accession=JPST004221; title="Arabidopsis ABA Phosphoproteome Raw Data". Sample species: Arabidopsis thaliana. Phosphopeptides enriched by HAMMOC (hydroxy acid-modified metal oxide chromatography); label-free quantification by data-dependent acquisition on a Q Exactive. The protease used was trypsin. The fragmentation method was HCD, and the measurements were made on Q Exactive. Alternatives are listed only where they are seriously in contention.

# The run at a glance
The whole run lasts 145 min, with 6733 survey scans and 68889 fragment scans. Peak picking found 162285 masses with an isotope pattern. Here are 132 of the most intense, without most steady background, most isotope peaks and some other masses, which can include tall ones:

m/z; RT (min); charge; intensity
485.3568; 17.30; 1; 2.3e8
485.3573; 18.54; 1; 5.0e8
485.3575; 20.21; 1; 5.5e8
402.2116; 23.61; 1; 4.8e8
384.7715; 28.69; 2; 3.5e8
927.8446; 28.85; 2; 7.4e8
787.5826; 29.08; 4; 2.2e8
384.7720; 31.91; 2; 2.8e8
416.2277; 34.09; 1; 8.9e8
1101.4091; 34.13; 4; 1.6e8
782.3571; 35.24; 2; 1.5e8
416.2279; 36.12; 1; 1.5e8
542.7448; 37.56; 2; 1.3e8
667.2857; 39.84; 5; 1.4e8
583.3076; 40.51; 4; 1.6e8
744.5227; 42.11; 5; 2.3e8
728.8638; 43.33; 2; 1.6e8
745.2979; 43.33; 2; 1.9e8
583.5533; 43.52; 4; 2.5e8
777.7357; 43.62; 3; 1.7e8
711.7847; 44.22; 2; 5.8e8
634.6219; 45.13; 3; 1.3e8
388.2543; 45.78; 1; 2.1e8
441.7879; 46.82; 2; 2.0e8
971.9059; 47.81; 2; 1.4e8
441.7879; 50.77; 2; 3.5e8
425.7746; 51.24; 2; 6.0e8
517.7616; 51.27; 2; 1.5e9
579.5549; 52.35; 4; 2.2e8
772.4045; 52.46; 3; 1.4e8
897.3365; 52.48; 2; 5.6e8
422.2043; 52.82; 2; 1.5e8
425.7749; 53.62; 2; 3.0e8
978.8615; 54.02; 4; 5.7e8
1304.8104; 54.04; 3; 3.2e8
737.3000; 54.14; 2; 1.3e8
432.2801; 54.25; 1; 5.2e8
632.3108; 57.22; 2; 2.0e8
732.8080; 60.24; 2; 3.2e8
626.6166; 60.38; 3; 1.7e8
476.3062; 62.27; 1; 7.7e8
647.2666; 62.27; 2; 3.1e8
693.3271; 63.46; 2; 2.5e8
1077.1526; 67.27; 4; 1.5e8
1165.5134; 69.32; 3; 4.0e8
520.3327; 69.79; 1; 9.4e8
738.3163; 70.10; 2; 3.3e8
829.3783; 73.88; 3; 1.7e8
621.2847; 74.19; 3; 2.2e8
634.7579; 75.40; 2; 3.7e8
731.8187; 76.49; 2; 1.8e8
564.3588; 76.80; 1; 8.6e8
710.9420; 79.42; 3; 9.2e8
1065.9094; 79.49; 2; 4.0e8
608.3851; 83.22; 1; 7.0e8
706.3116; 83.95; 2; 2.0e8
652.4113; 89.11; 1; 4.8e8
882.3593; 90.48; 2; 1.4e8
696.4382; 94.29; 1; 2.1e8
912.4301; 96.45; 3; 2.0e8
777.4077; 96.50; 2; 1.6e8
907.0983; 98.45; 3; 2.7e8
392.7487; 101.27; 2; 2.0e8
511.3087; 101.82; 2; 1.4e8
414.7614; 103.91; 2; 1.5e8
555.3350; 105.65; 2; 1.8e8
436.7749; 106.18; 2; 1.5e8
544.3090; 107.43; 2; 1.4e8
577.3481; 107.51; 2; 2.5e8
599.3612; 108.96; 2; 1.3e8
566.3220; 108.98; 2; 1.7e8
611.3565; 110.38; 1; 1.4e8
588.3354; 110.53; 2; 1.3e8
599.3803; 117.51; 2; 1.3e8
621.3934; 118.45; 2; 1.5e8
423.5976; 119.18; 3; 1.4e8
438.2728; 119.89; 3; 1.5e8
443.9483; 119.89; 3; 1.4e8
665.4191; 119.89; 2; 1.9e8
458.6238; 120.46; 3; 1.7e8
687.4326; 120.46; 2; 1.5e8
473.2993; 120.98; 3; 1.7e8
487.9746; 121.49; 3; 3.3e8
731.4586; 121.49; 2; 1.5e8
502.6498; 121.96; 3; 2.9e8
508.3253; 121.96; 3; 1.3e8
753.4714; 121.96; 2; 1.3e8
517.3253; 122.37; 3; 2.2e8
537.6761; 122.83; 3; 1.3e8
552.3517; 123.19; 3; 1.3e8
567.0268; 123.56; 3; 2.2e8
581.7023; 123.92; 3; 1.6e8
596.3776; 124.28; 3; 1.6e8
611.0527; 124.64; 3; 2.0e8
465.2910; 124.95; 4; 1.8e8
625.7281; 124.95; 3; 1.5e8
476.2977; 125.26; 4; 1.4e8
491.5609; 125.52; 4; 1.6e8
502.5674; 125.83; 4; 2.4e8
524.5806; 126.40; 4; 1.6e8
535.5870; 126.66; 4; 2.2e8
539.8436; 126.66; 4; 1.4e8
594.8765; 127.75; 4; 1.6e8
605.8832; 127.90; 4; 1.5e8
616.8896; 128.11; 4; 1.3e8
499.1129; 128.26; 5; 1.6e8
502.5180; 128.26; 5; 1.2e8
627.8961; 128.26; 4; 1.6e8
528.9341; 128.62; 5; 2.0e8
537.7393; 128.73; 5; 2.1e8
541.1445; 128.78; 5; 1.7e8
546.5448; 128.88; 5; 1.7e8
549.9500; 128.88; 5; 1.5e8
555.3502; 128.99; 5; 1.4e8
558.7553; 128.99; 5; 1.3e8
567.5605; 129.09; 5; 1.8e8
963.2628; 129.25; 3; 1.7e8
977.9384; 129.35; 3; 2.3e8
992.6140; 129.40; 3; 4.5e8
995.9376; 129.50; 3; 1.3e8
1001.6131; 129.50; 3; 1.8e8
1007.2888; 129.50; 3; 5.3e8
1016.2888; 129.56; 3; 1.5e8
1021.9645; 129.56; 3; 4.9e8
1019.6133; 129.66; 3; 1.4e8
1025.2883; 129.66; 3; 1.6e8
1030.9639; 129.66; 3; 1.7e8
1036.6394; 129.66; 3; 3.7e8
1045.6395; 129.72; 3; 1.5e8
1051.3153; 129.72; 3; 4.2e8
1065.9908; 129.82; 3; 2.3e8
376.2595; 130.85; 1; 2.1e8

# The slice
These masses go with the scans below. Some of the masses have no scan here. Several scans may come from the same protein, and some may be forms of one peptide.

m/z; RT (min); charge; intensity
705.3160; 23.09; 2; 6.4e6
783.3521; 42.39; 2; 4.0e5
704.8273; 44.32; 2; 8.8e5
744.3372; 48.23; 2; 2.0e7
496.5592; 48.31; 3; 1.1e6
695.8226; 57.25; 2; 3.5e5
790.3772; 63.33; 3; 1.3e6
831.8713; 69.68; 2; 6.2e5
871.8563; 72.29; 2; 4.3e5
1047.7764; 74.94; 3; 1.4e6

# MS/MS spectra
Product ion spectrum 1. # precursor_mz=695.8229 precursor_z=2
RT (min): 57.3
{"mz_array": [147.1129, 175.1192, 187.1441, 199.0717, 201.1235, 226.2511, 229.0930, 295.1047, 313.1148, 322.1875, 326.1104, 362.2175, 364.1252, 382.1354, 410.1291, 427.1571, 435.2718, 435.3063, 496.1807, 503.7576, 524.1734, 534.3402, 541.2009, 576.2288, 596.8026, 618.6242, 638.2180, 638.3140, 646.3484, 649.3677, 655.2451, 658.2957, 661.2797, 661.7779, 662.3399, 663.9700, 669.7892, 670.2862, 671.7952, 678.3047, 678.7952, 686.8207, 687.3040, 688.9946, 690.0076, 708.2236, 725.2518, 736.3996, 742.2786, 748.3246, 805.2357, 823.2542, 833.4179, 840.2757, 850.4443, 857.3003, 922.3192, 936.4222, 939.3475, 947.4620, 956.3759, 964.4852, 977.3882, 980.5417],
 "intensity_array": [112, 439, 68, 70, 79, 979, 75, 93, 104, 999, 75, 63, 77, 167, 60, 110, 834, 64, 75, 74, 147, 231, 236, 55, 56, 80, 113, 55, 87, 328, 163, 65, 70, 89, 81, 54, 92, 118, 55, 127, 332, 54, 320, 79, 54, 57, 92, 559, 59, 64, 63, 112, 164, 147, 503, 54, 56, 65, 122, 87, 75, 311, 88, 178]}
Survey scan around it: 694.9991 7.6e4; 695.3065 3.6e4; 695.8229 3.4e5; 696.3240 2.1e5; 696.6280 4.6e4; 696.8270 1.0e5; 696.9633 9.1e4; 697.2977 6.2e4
What each peak is: 175.1192 y1, 322.1875 y2, 435.2718 y3, 534.3402 y4, 649.3677 y5, 736.3996 y6, 850.4443 y7, 964.4852 y8, 199.0717 b2, 313.1148 b3, 427.1571 b4, 541.2009 b5, 655.2451 b6, 742.2786 b7, 857.3003 b8, 956.3759 b9, 833.4179 y7-17, 947.4620 y8-17, 295.1047 b3-18, 410.1291 b4-17, 524.1734 b5-17, 638.2180 b6-17, 725.2518 b7-17, 840.2757 b8-17, 939.3475 b9-17, 686.8207 prec-18^2, 687.3040 prec-17^2, 229.0930 NN internal
Peptide: [Gln->pyro-Glu]-QSNNNNSDVIFR
Conf.: 99%
Other candidates: none
Source protein: 4-coumarate--CoA ligase 1 (4CL1, Q42524)

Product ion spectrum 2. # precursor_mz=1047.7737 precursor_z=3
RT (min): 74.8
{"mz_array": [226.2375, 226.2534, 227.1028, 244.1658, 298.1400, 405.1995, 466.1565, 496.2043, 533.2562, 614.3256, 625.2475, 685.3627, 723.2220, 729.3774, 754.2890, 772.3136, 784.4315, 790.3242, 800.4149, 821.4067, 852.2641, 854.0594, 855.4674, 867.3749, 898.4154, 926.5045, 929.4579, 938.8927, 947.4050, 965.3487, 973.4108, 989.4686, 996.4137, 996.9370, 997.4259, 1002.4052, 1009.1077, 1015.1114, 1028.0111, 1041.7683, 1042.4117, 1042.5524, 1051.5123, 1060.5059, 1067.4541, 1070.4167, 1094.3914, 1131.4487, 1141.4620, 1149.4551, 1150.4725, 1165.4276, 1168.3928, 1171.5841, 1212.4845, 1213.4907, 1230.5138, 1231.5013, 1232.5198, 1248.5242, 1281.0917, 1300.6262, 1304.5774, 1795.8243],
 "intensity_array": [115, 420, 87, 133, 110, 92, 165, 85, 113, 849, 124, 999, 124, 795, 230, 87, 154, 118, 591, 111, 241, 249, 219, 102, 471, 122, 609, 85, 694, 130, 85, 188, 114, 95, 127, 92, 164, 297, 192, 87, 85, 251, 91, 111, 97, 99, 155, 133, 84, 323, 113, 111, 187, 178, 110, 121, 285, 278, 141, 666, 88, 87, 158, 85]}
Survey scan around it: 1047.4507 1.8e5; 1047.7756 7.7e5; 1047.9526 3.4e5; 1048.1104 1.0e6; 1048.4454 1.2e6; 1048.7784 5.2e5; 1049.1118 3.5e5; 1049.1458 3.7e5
What each peak is: 405.1995 y3, 533.2562 y4, 729.3774 y6, 800.4149 y7, 929.4579 y8, 1171.5841 y10, 1300.6262 y11, 947.4050 y16^2, 996.9370 y17^2, 790.3242 b8, 1149.4551 b11, 1248.5242 b12, 1795.8243 y16-98, 898.4154 y16-98^2, 938.8927 y16-17^2, 1232.5198 y21-17^2, 772.3136 b8-18, 1002.4052 b10-18, 1131.4487 b11-18, 1230.5138 b12-18, 1231.5013 b12-17, 1015.1114 prec-98^3, 1041.7683 prec-18^3, 227.1028 PE internal, 298.1400 PEA internal, 723.2220 PEAS[Phospho]EE internal
Peptide: TGGNTETETEEVPEAS[Phospho]EEEIEAPVQEEK
Conf.: 90%
Other candidates: none

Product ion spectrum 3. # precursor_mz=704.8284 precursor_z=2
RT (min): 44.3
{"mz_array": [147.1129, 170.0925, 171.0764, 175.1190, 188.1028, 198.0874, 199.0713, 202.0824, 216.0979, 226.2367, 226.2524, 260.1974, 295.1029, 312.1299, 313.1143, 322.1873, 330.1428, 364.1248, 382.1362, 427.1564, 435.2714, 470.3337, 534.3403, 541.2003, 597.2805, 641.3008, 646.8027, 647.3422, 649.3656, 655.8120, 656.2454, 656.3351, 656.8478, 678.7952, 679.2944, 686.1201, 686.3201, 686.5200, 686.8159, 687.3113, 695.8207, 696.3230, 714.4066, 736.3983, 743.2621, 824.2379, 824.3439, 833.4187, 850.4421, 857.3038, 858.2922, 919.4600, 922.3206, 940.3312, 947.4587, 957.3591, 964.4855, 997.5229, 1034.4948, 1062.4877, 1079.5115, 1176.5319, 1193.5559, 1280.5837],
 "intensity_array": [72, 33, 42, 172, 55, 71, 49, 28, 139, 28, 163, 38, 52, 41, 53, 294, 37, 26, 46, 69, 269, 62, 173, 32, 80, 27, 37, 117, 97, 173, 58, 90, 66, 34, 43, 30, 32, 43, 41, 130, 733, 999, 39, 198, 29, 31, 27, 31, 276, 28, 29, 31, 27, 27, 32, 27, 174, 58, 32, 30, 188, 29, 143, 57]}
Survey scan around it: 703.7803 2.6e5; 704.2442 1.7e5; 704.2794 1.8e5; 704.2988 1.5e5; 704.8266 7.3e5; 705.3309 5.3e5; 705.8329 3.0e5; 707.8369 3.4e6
Relative to scan 1, this peptide measures about 18.01 Da heavier. Shared peaks include that scan's y1, y2, y3, y4, y5, y6, y7 and y8.
What each peak is: 175.1190 y1, 322.1873 y2, 435.2714 y3, 534.3403 y4, 649.3656 y5, 736.3983 y6, 850.4421 y7, 964.4855 y8, 1079.5115 y9, 1193.5559 y10, 597.2805 y10^2, 1280.5837 y11, 216.0979 b2, 330.1428 b3, 833.4187 y7-17, 947.4587 y8-17, 1062.4877 y9-17, 1176.5319 y10-17, 198.0874 b2-18, 199.0713 b2-17, 312.1299 b3-18, 313.1143 b3-17, 427.1564 b4-18, 541.2003 b5-18, 743.2621 b7-17, 857.3038 b8-18, 858.2922 b8-17, 957.3591 b9-17, 188.1028 a2, 695.8207 prec-18^2, 202.0824 SN internal, 696.3230 prec-18^2+i
Peptide: QSNN[Deamidated]NNSDVIFR
Conf.: 98%
Other candidates: none
Source protein: 4-coumarate--CoA ligase 1 (4CL1, Q42524)

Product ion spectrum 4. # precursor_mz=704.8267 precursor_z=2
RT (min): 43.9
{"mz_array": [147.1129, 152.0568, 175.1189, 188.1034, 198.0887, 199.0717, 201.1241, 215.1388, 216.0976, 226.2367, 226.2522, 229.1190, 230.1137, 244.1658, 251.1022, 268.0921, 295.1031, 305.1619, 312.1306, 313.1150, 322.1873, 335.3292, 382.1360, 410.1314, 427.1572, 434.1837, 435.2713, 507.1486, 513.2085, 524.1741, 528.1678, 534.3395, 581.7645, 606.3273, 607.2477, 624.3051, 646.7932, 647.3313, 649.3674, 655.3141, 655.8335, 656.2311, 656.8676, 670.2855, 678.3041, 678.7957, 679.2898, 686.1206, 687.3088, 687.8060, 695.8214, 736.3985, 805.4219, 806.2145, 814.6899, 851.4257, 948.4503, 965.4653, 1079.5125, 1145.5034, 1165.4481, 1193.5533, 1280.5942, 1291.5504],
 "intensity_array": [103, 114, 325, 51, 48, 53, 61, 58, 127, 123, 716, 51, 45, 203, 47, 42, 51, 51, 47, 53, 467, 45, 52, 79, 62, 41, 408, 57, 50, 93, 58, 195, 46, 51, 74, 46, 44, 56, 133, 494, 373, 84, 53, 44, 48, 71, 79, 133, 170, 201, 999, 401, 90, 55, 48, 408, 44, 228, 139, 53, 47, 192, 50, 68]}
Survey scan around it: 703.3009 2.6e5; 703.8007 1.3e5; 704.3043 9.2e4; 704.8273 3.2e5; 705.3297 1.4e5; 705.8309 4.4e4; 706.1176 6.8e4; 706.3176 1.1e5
The same precursor as scan 3 and at about the same time. A modification may sit on another residue here, which would move the fragments between the two sites. Recurring here: that scan's y2, y3, y4, y5, y6, y9, y10 and y11.
What each peak is: 175.1189 y1, 322.1873 y2, 435.2713 y3, 534.3395 y4, 649.3674 y5, 736.3985 y6, 851.4257 y7, 965.4653 y8, 1079.5125 y9, 1193.5533 y10, 1280.5942 y11, 216.0976 b2, 305.1619 y2-17, 948.4503 y8-17, 198.0887 b2-18, 199.0717 b2-17, 312.1306 b3-18, 313.1150 b3-17, 427.1572 b4-17, 656.2311 b6-17, 188.1034 a2, 695.8214 prec-18^2
Peptide: QSNNNN[Deamidated]SDVIFR
Conf.: 99%
Other candidates: none
Source protein: 4-coumarate--CoA ligase 1 (4CL1, Q42524)

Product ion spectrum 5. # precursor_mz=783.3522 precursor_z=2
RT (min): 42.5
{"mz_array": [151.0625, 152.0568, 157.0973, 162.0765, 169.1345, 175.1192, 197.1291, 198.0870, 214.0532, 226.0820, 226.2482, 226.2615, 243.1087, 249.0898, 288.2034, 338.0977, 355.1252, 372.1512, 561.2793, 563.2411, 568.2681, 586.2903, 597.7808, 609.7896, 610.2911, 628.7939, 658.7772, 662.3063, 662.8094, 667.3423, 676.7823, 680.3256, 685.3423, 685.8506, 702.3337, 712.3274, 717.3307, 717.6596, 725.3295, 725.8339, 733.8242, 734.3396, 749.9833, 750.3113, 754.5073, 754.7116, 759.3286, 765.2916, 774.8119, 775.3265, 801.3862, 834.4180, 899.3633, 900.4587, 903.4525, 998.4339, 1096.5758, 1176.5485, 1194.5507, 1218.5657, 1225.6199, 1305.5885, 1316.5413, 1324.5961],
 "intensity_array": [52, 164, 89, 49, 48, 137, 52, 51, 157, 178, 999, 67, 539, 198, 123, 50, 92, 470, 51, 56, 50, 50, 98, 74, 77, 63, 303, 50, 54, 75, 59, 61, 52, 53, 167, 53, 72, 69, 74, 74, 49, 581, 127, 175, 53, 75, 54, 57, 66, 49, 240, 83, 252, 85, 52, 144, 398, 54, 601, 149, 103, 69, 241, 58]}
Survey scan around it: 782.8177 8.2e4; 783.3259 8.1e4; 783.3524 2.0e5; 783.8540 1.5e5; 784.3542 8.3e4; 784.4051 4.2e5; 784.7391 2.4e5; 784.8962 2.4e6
What each peak is: 175.1192 y1, 288.2034 y2, 899.3633 y7, 998.4339 y8, 1194.5507 y10, 597.7808 y10^2, 662.3063 y11^2, 243.1087 b2, 372.1512 b3, 568.2681 b5, 667.3423 b6, 586.2903 y5-98, 801.3862 y7-98, 900.4587 y8-98, 1096.5758 y10-98, 1176.5485 y10-18, 1225.6199 y11-98, 1305.5885 y11-18, 717.3307 y12-18^2, 226.0820 b2-17, 355.1252 b3-17, 169.1345 PV-28 internal, 197.1291 PV internal, 662.8094 y11^2+i
Peptide: NQEPVVSQS[Phospho]NDLR
Conf.: 90%
Other candidates: NQEPVVS[Phospho]QSNDLR (prob. 10%)
Source protein: Protein PHOTOPERIODIC CONTROL OF HYPOCOTYL 1 (PCH1, Q84V03)

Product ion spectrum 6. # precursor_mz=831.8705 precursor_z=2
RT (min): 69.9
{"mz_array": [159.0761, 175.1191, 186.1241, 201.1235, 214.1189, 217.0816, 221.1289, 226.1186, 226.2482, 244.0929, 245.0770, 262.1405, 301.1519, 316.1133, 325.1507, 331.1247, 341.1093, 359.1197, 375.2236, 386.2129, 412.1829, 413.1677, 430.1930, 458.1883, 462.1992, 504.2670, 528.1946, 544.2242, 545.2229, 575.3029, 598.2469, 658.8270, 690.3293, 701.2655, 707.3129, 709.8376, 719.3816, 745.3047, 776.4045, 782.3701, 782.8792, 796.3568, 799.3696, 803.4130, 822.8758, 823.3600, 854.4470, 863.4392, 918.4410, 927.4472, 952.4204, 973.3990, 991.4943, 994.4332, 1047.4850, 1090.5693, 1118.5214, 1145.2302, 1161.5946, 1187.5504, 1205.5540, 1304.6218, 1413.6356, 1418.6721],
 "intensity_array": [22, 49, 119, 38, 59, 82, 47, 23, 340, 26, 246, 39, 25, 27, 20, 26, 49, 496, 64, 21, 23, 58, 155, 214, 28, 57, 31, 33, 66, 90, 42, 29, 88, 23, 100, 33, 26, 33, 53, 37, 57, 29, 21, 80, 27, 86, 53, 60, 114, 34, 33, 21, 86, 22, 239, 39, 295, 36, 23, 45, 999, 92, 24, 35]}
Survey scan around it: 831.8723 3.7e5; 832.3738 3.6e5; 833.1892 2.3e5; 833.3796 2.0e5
What each peak is: 262.1405 y2, 375.2236 y3, 504.2670 y4, 575.3029 y5, 690.3293 y6, 803.4130 y7, 918.4410 y8, 1047.4850 y9, 1118.5214 y10, 1205.5540 y11, 1304.6218 y12, 1418.6721 y13, 709.8376 y13^2, 245.0770 b2, 359.1197 b3, 458.1883 b4, 545.2229 b5, 745.3047 b7, 1187.5504 y11-18, 341.1093 b3-18, 528.1946 b5-17, 598.2469 b6-18, 217.0816 a2, 331.1247 a3, 430.1930 a4, 823.3600 prec-17^2, 159.0761 SA internal, 186.1241 NV-28 internal, 214.1189 NV internal, 244.0929 EN internal, 301.1519 NVS internal, 316.1133 AED internal
Peptide: DENVSAEDLDAELDK
Conf.: 99%
Other candidates: none
Source protein: THO complex subunit 4B (ALY2, Q8L719)

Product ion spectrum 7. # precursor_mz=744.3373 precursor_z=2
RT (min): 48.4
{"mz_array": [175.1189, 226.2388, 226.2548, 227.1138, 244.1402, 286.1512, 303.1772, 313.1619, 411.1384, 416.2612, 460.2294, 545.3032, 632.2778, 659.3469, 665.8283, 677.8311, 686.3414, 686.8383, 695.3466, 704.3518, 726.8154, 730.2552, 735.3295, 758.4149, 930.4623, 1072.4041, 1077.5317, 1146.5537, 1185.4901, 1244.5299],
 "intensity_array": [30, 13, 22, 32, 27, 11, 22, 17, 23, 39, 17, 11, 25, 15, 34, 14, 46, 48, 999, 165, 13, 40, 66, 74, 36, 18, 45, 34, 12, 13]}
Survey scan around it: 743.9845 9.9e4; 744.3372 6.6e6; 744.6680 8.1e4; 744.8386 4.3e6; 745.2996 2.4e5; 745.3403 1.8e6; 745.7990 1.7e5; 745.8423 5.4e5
What each peak is: 175.1189 y1, 303.1772 y3, 416.2612 y4, 545.3032 y5, 659.3469 y6, 758.4149 y7, 930.4623 y9, 1077.5317 y10, 1244.5299 y11, 244.1402 b2, 411.1384 b3, 730.2552 b6, 1072.4041 b9, 1185.4901 b10, 286.1512 y3-17, 1146.5537 y11-98, 227.1138 b2-17, 313.1619 b3-98, 460.2294 b4-98, 632.2778 b6-98, 695.3466 prec-98^2, 735.3295 prec-18^2
Peptide: SRS[Phospho]FGDVNEIGAR
Conf.: 99%
Other candidates: none
Source protein: Probable clathrin assembly protein At4g32285 (At4g32285, Q8S9J8)

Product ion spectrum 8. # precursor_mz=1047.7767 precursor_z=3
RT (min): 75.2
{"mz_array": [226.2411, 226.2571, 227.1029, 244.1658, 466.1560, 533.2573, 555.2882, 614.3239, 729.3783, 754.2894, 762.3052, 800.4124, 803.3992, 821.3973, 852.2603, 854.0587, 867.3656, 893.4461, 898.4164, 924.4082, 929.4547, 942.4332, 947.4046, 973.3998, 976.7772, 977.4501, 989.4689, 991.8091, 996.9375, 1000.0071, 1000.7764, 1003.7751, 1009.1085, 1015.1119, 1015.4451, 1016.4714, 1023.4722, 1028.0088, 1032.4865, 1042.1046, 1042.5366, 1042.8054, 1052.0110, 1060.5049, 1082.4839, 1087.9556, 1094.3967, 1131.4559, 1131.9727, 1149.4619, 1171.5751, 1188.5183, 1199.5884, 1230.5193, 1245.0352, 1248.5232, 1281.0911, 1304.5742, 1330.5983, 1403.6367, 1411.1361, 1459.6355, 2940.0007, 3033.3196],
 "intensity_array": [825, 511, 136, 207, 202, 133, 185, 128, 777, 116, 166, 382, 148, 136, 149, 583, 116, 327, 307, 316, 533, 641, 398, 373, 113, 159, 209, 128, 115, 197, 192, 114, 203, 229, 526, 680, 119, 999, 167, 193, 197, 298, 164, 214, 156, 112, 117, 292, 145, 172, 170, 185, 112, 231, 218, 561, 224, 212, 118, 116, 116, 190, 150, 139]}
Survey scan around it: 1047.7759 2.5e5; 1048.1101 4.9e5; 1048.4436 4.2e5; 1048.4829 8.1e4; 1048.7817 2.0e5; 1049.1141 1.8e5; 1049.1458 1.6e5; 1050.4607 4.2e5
The same precursor as scan 2 and at about the same time. Recurring here: scan 2's b12, y4, y6, y7, y8, y10, y16^2 and y17^2.
What each peak is: 533.2573 y4, 729.3783 y6, 800.4124 y7, 929.4547 y8, 1042.5366 y9, 1171.5751 y10, 947.4046 y16^2, 996.9375 y17^2, 1149.4619 b11, 1248.5232 b12, 898.4164 y16-98^2, 1131.4559 b11-18, 1230.5193 b12-18, 1015.1119 prec-98^3, 1042.1046 prec-17^3, 1015.4451 prec-98^3+i
Peptide: TGGNTETETEEVPEAS[Phospho]EEEIEAPVQEEK
Conf.: 90%
Other candidates: none

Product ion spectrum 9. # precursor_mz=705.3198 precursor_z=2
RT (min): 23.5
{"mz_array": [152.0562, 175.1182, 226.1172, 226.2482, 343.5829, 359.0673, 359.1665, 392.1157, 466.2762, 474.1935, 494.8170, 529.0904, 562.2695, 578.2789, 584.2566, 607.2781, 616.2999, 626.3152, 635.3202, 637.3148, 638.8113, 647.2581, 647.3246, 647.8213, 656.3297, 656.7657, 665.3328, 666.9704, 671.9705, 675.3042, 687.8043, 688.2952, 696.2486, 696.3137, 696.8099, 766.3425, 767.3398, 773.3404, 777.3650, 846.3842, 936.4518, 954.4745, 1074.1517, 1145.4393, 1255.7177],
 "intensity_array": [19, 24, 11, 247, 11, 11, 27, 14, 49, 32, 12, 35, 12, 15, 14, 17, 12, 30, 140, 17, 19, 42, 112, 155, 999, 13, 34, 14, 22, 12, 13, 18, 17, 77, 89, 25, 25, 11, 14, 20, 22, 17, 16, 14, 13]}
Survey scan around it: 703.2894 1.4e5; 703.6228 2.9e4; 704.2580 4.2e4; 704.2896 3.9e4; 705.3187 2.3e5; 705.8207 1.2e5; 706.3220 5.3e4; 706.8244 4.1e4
What each peak is: 175.1182 y1, 466.2762 y4, 936.4518 y7, 359.1665 b3, 474.1935 b4, 777.3650 b6, 846.3842 b7-98, 656.3297 prec-98^2, 696.3137 prec-18^2, 696.8099 prec-17^2
Peptide: SRDDFRS[Phospho]PPPR
Conf.: 95%
Other candidates: none
Source protein: Probable clathrin assembly protein At4g32285 (At4g32285, Q8S9J8)

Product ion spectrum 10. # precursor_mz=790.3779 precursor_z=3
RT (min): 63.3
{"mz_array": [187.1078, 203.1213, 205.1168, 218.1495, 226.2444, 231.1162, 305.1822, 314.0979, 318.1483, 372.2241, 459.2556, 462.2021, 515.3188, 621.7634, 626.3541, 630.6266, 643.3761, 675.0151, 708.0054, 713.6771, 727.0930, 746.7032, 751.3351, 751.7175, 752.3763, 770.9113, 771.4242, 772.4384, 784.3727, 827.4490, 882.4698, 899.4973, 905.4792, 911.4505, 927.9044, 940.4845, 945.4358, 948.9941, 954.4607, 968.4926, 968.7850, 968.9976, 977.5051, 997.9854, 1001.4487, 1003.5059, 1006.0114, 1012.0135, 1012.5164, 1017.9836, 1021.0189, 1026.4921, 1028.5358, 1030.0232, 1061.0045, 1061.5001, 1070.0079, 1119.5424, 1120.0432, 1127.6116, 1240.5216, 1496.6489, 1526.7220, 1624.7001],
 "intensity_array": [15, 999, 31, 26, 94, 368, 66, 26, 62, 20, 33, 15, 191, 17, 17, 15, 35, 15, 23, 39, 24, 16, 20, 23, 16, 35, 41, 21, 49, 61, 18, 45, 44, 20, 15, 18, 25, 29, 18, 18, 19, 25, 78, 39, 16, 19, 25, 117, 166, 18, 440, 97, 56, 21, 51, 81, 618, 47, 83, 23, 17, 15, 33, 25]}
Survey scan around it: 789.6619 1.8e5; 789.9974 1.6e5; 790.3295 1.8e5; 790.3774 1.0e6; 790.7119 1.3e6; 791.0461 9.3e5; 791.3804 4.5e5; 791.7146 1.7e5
What each peak is: 218.1495 y2, 305.1822 y3, 515.3188 y5, 643.3761 y6, 899.4973 y8, 1028.5358 y9, 1127.6116 y10, 770.9113 y13^2, 827.4490 y14^2, 954.4607 y16^2, 997.9854 y17^2, 1026.4921 y18^2, 1070.0079 y19^2, 713.6771 y19^3, 1119.5424 y20^2, 231.1162 b2, 318.1483 b3, 462.2021 b5, 621.7634 b11^2, 927.9044 b16^2, 626.3541 y6-17, 882.4698 y8-17, 905.4792 y16-98^2, 948.9941 y17-98^2, 977.5051 y18-98^2, 1017.9836 y18-17^2, 1021.0189 y19-98^2, 1061.0045 y19-18^2, 1061.5001 y19-17^2, 203.1213 a2, 784.3727 prec-18^3, 187.1078 VS internal, 1120.0432 y20^2+i
Peptide: MVSGSS[Phospho]SLREQVEQQQPLSAK
Conf.: 50%
Other candidates: MVSGSSS[Phospho]LREQVEQQQPLSAK (prob. 45%)
Source protein: tRNA(adenine(34)) deaminase, chloroplastic (TADA, Q9S7I0)

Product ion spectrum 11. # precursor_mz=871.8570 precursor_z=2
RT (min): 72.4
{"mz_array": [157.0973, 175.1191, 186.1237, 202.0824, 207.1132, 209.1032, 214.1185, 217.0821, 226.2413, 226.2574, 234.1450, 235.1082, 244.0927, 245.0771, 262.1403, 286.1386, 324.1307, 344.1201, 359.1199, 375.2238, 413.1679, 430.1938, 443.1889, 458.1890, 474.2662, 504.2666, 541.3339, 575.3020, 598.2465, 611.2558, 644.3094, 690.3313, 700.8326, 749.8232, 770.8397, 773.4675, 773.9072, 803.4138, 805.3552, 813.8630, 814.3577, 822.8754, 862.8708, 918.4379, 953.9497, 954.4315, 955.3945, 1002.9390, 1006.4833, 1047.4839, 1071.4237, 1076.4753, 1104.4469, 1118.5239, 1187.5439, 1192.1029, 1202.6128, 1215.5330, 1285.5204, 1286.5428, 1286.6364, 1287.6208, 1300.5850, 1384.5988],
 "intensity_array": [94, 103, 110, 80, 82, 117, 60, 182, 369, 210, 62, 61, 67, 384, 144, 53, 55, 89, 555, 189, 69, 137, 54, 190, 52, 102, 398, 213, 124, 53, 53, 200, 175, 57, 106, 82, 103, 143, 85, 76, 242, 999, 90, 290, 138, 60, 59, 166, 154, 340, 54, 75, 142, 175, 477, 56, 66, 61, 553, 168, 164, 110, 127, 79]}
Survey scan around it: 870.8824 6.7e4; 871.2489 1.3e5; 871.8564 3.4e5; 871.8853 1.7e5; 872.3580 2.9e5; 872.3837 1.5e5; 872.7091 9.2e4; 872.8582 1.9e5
Relative to scan 6, the neutral mass is about 79.97 Da heavier. Recurring here: scan 6's y3, y4, y5, y6, y7, y8, y9 and y10. Moved by the same mass, divided by the ion's charge: that scan's y11 to 1285.5204, y12 to 1384.5988, y13^2 to 749.8232.
What each peak is: 262.1403 y2, 375.2238 y3, 504.2666 y4, 575.3020 y5, 690.3313 y6, 803.4138 y7, 918.4379 y8, 1047.4839 y9, 1118.5239 y10, 1285.5204 y11, 1384.5988 y12, 749.8232 y13^2, 245.0771 b2, 359.1199 b3, 458.1890 b4, 1187.5439 y11-98, 700.8326 y13-98^2, 598.2465 b6-98, 955.3945 b9-98, 217.0821 a2, 430.1938 a4, 186.1237 NV-28 internal, 214.1185 NV internal, 244.0927 EN internal
Peptide: DENVS[Phospho]AEDLDAELDK
Conf.: 99%
Other candidates: none
Source protein: THO complex subunit 4B (ALY2, Q8L719)

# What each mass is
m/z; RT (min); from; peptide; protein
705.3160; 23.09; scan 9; SRDDFRS[Phospho]PPPR; At4g32285
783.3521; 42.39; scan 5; NQEPVVSQS[Phospho]NDLR (site uncertain); PCH1
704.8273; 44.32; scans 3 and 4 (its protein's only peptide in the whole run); QSNNNN[Deamidated]SDVIFR; 4CL1 (rests on one peptide)
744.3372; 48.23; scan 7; SRS[Phospho]FGDVNEIGAR; At4g32285
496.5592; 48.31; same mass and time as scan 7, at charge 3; SRS[Phospho]FGDVNEIGAR; At4g32285
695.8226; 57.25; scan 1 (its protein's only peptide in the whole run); [Gln->pyro-Glu]-QSNNNNSDVIFR; 4CL1 (rests on one peptide)
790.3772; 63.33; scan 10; MVSGSS[Phospho]SLREQVEQQQPLSAK (site uncertain); TADA
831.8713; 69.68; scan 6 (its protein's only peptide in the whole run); DENVSAEDLDAELDK; ALY2 (rests on one peptide)
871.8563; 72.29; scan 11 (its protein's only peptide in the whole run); DENVS[Phospho]AEDLDAELDK; ALY2 (rests on one peptide)
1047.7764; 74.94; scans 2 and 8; TGGNTETETEEVPEAS[Phospho]EEEIEAPVQEEK; -

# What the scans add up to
- Scans 7 and 9: 2 peptides of Probable clathrin assembly protein At4g32285 (At4g32285, Q8S9J8). These scans cover residues 179-189 and 205-217 of its 635 residues.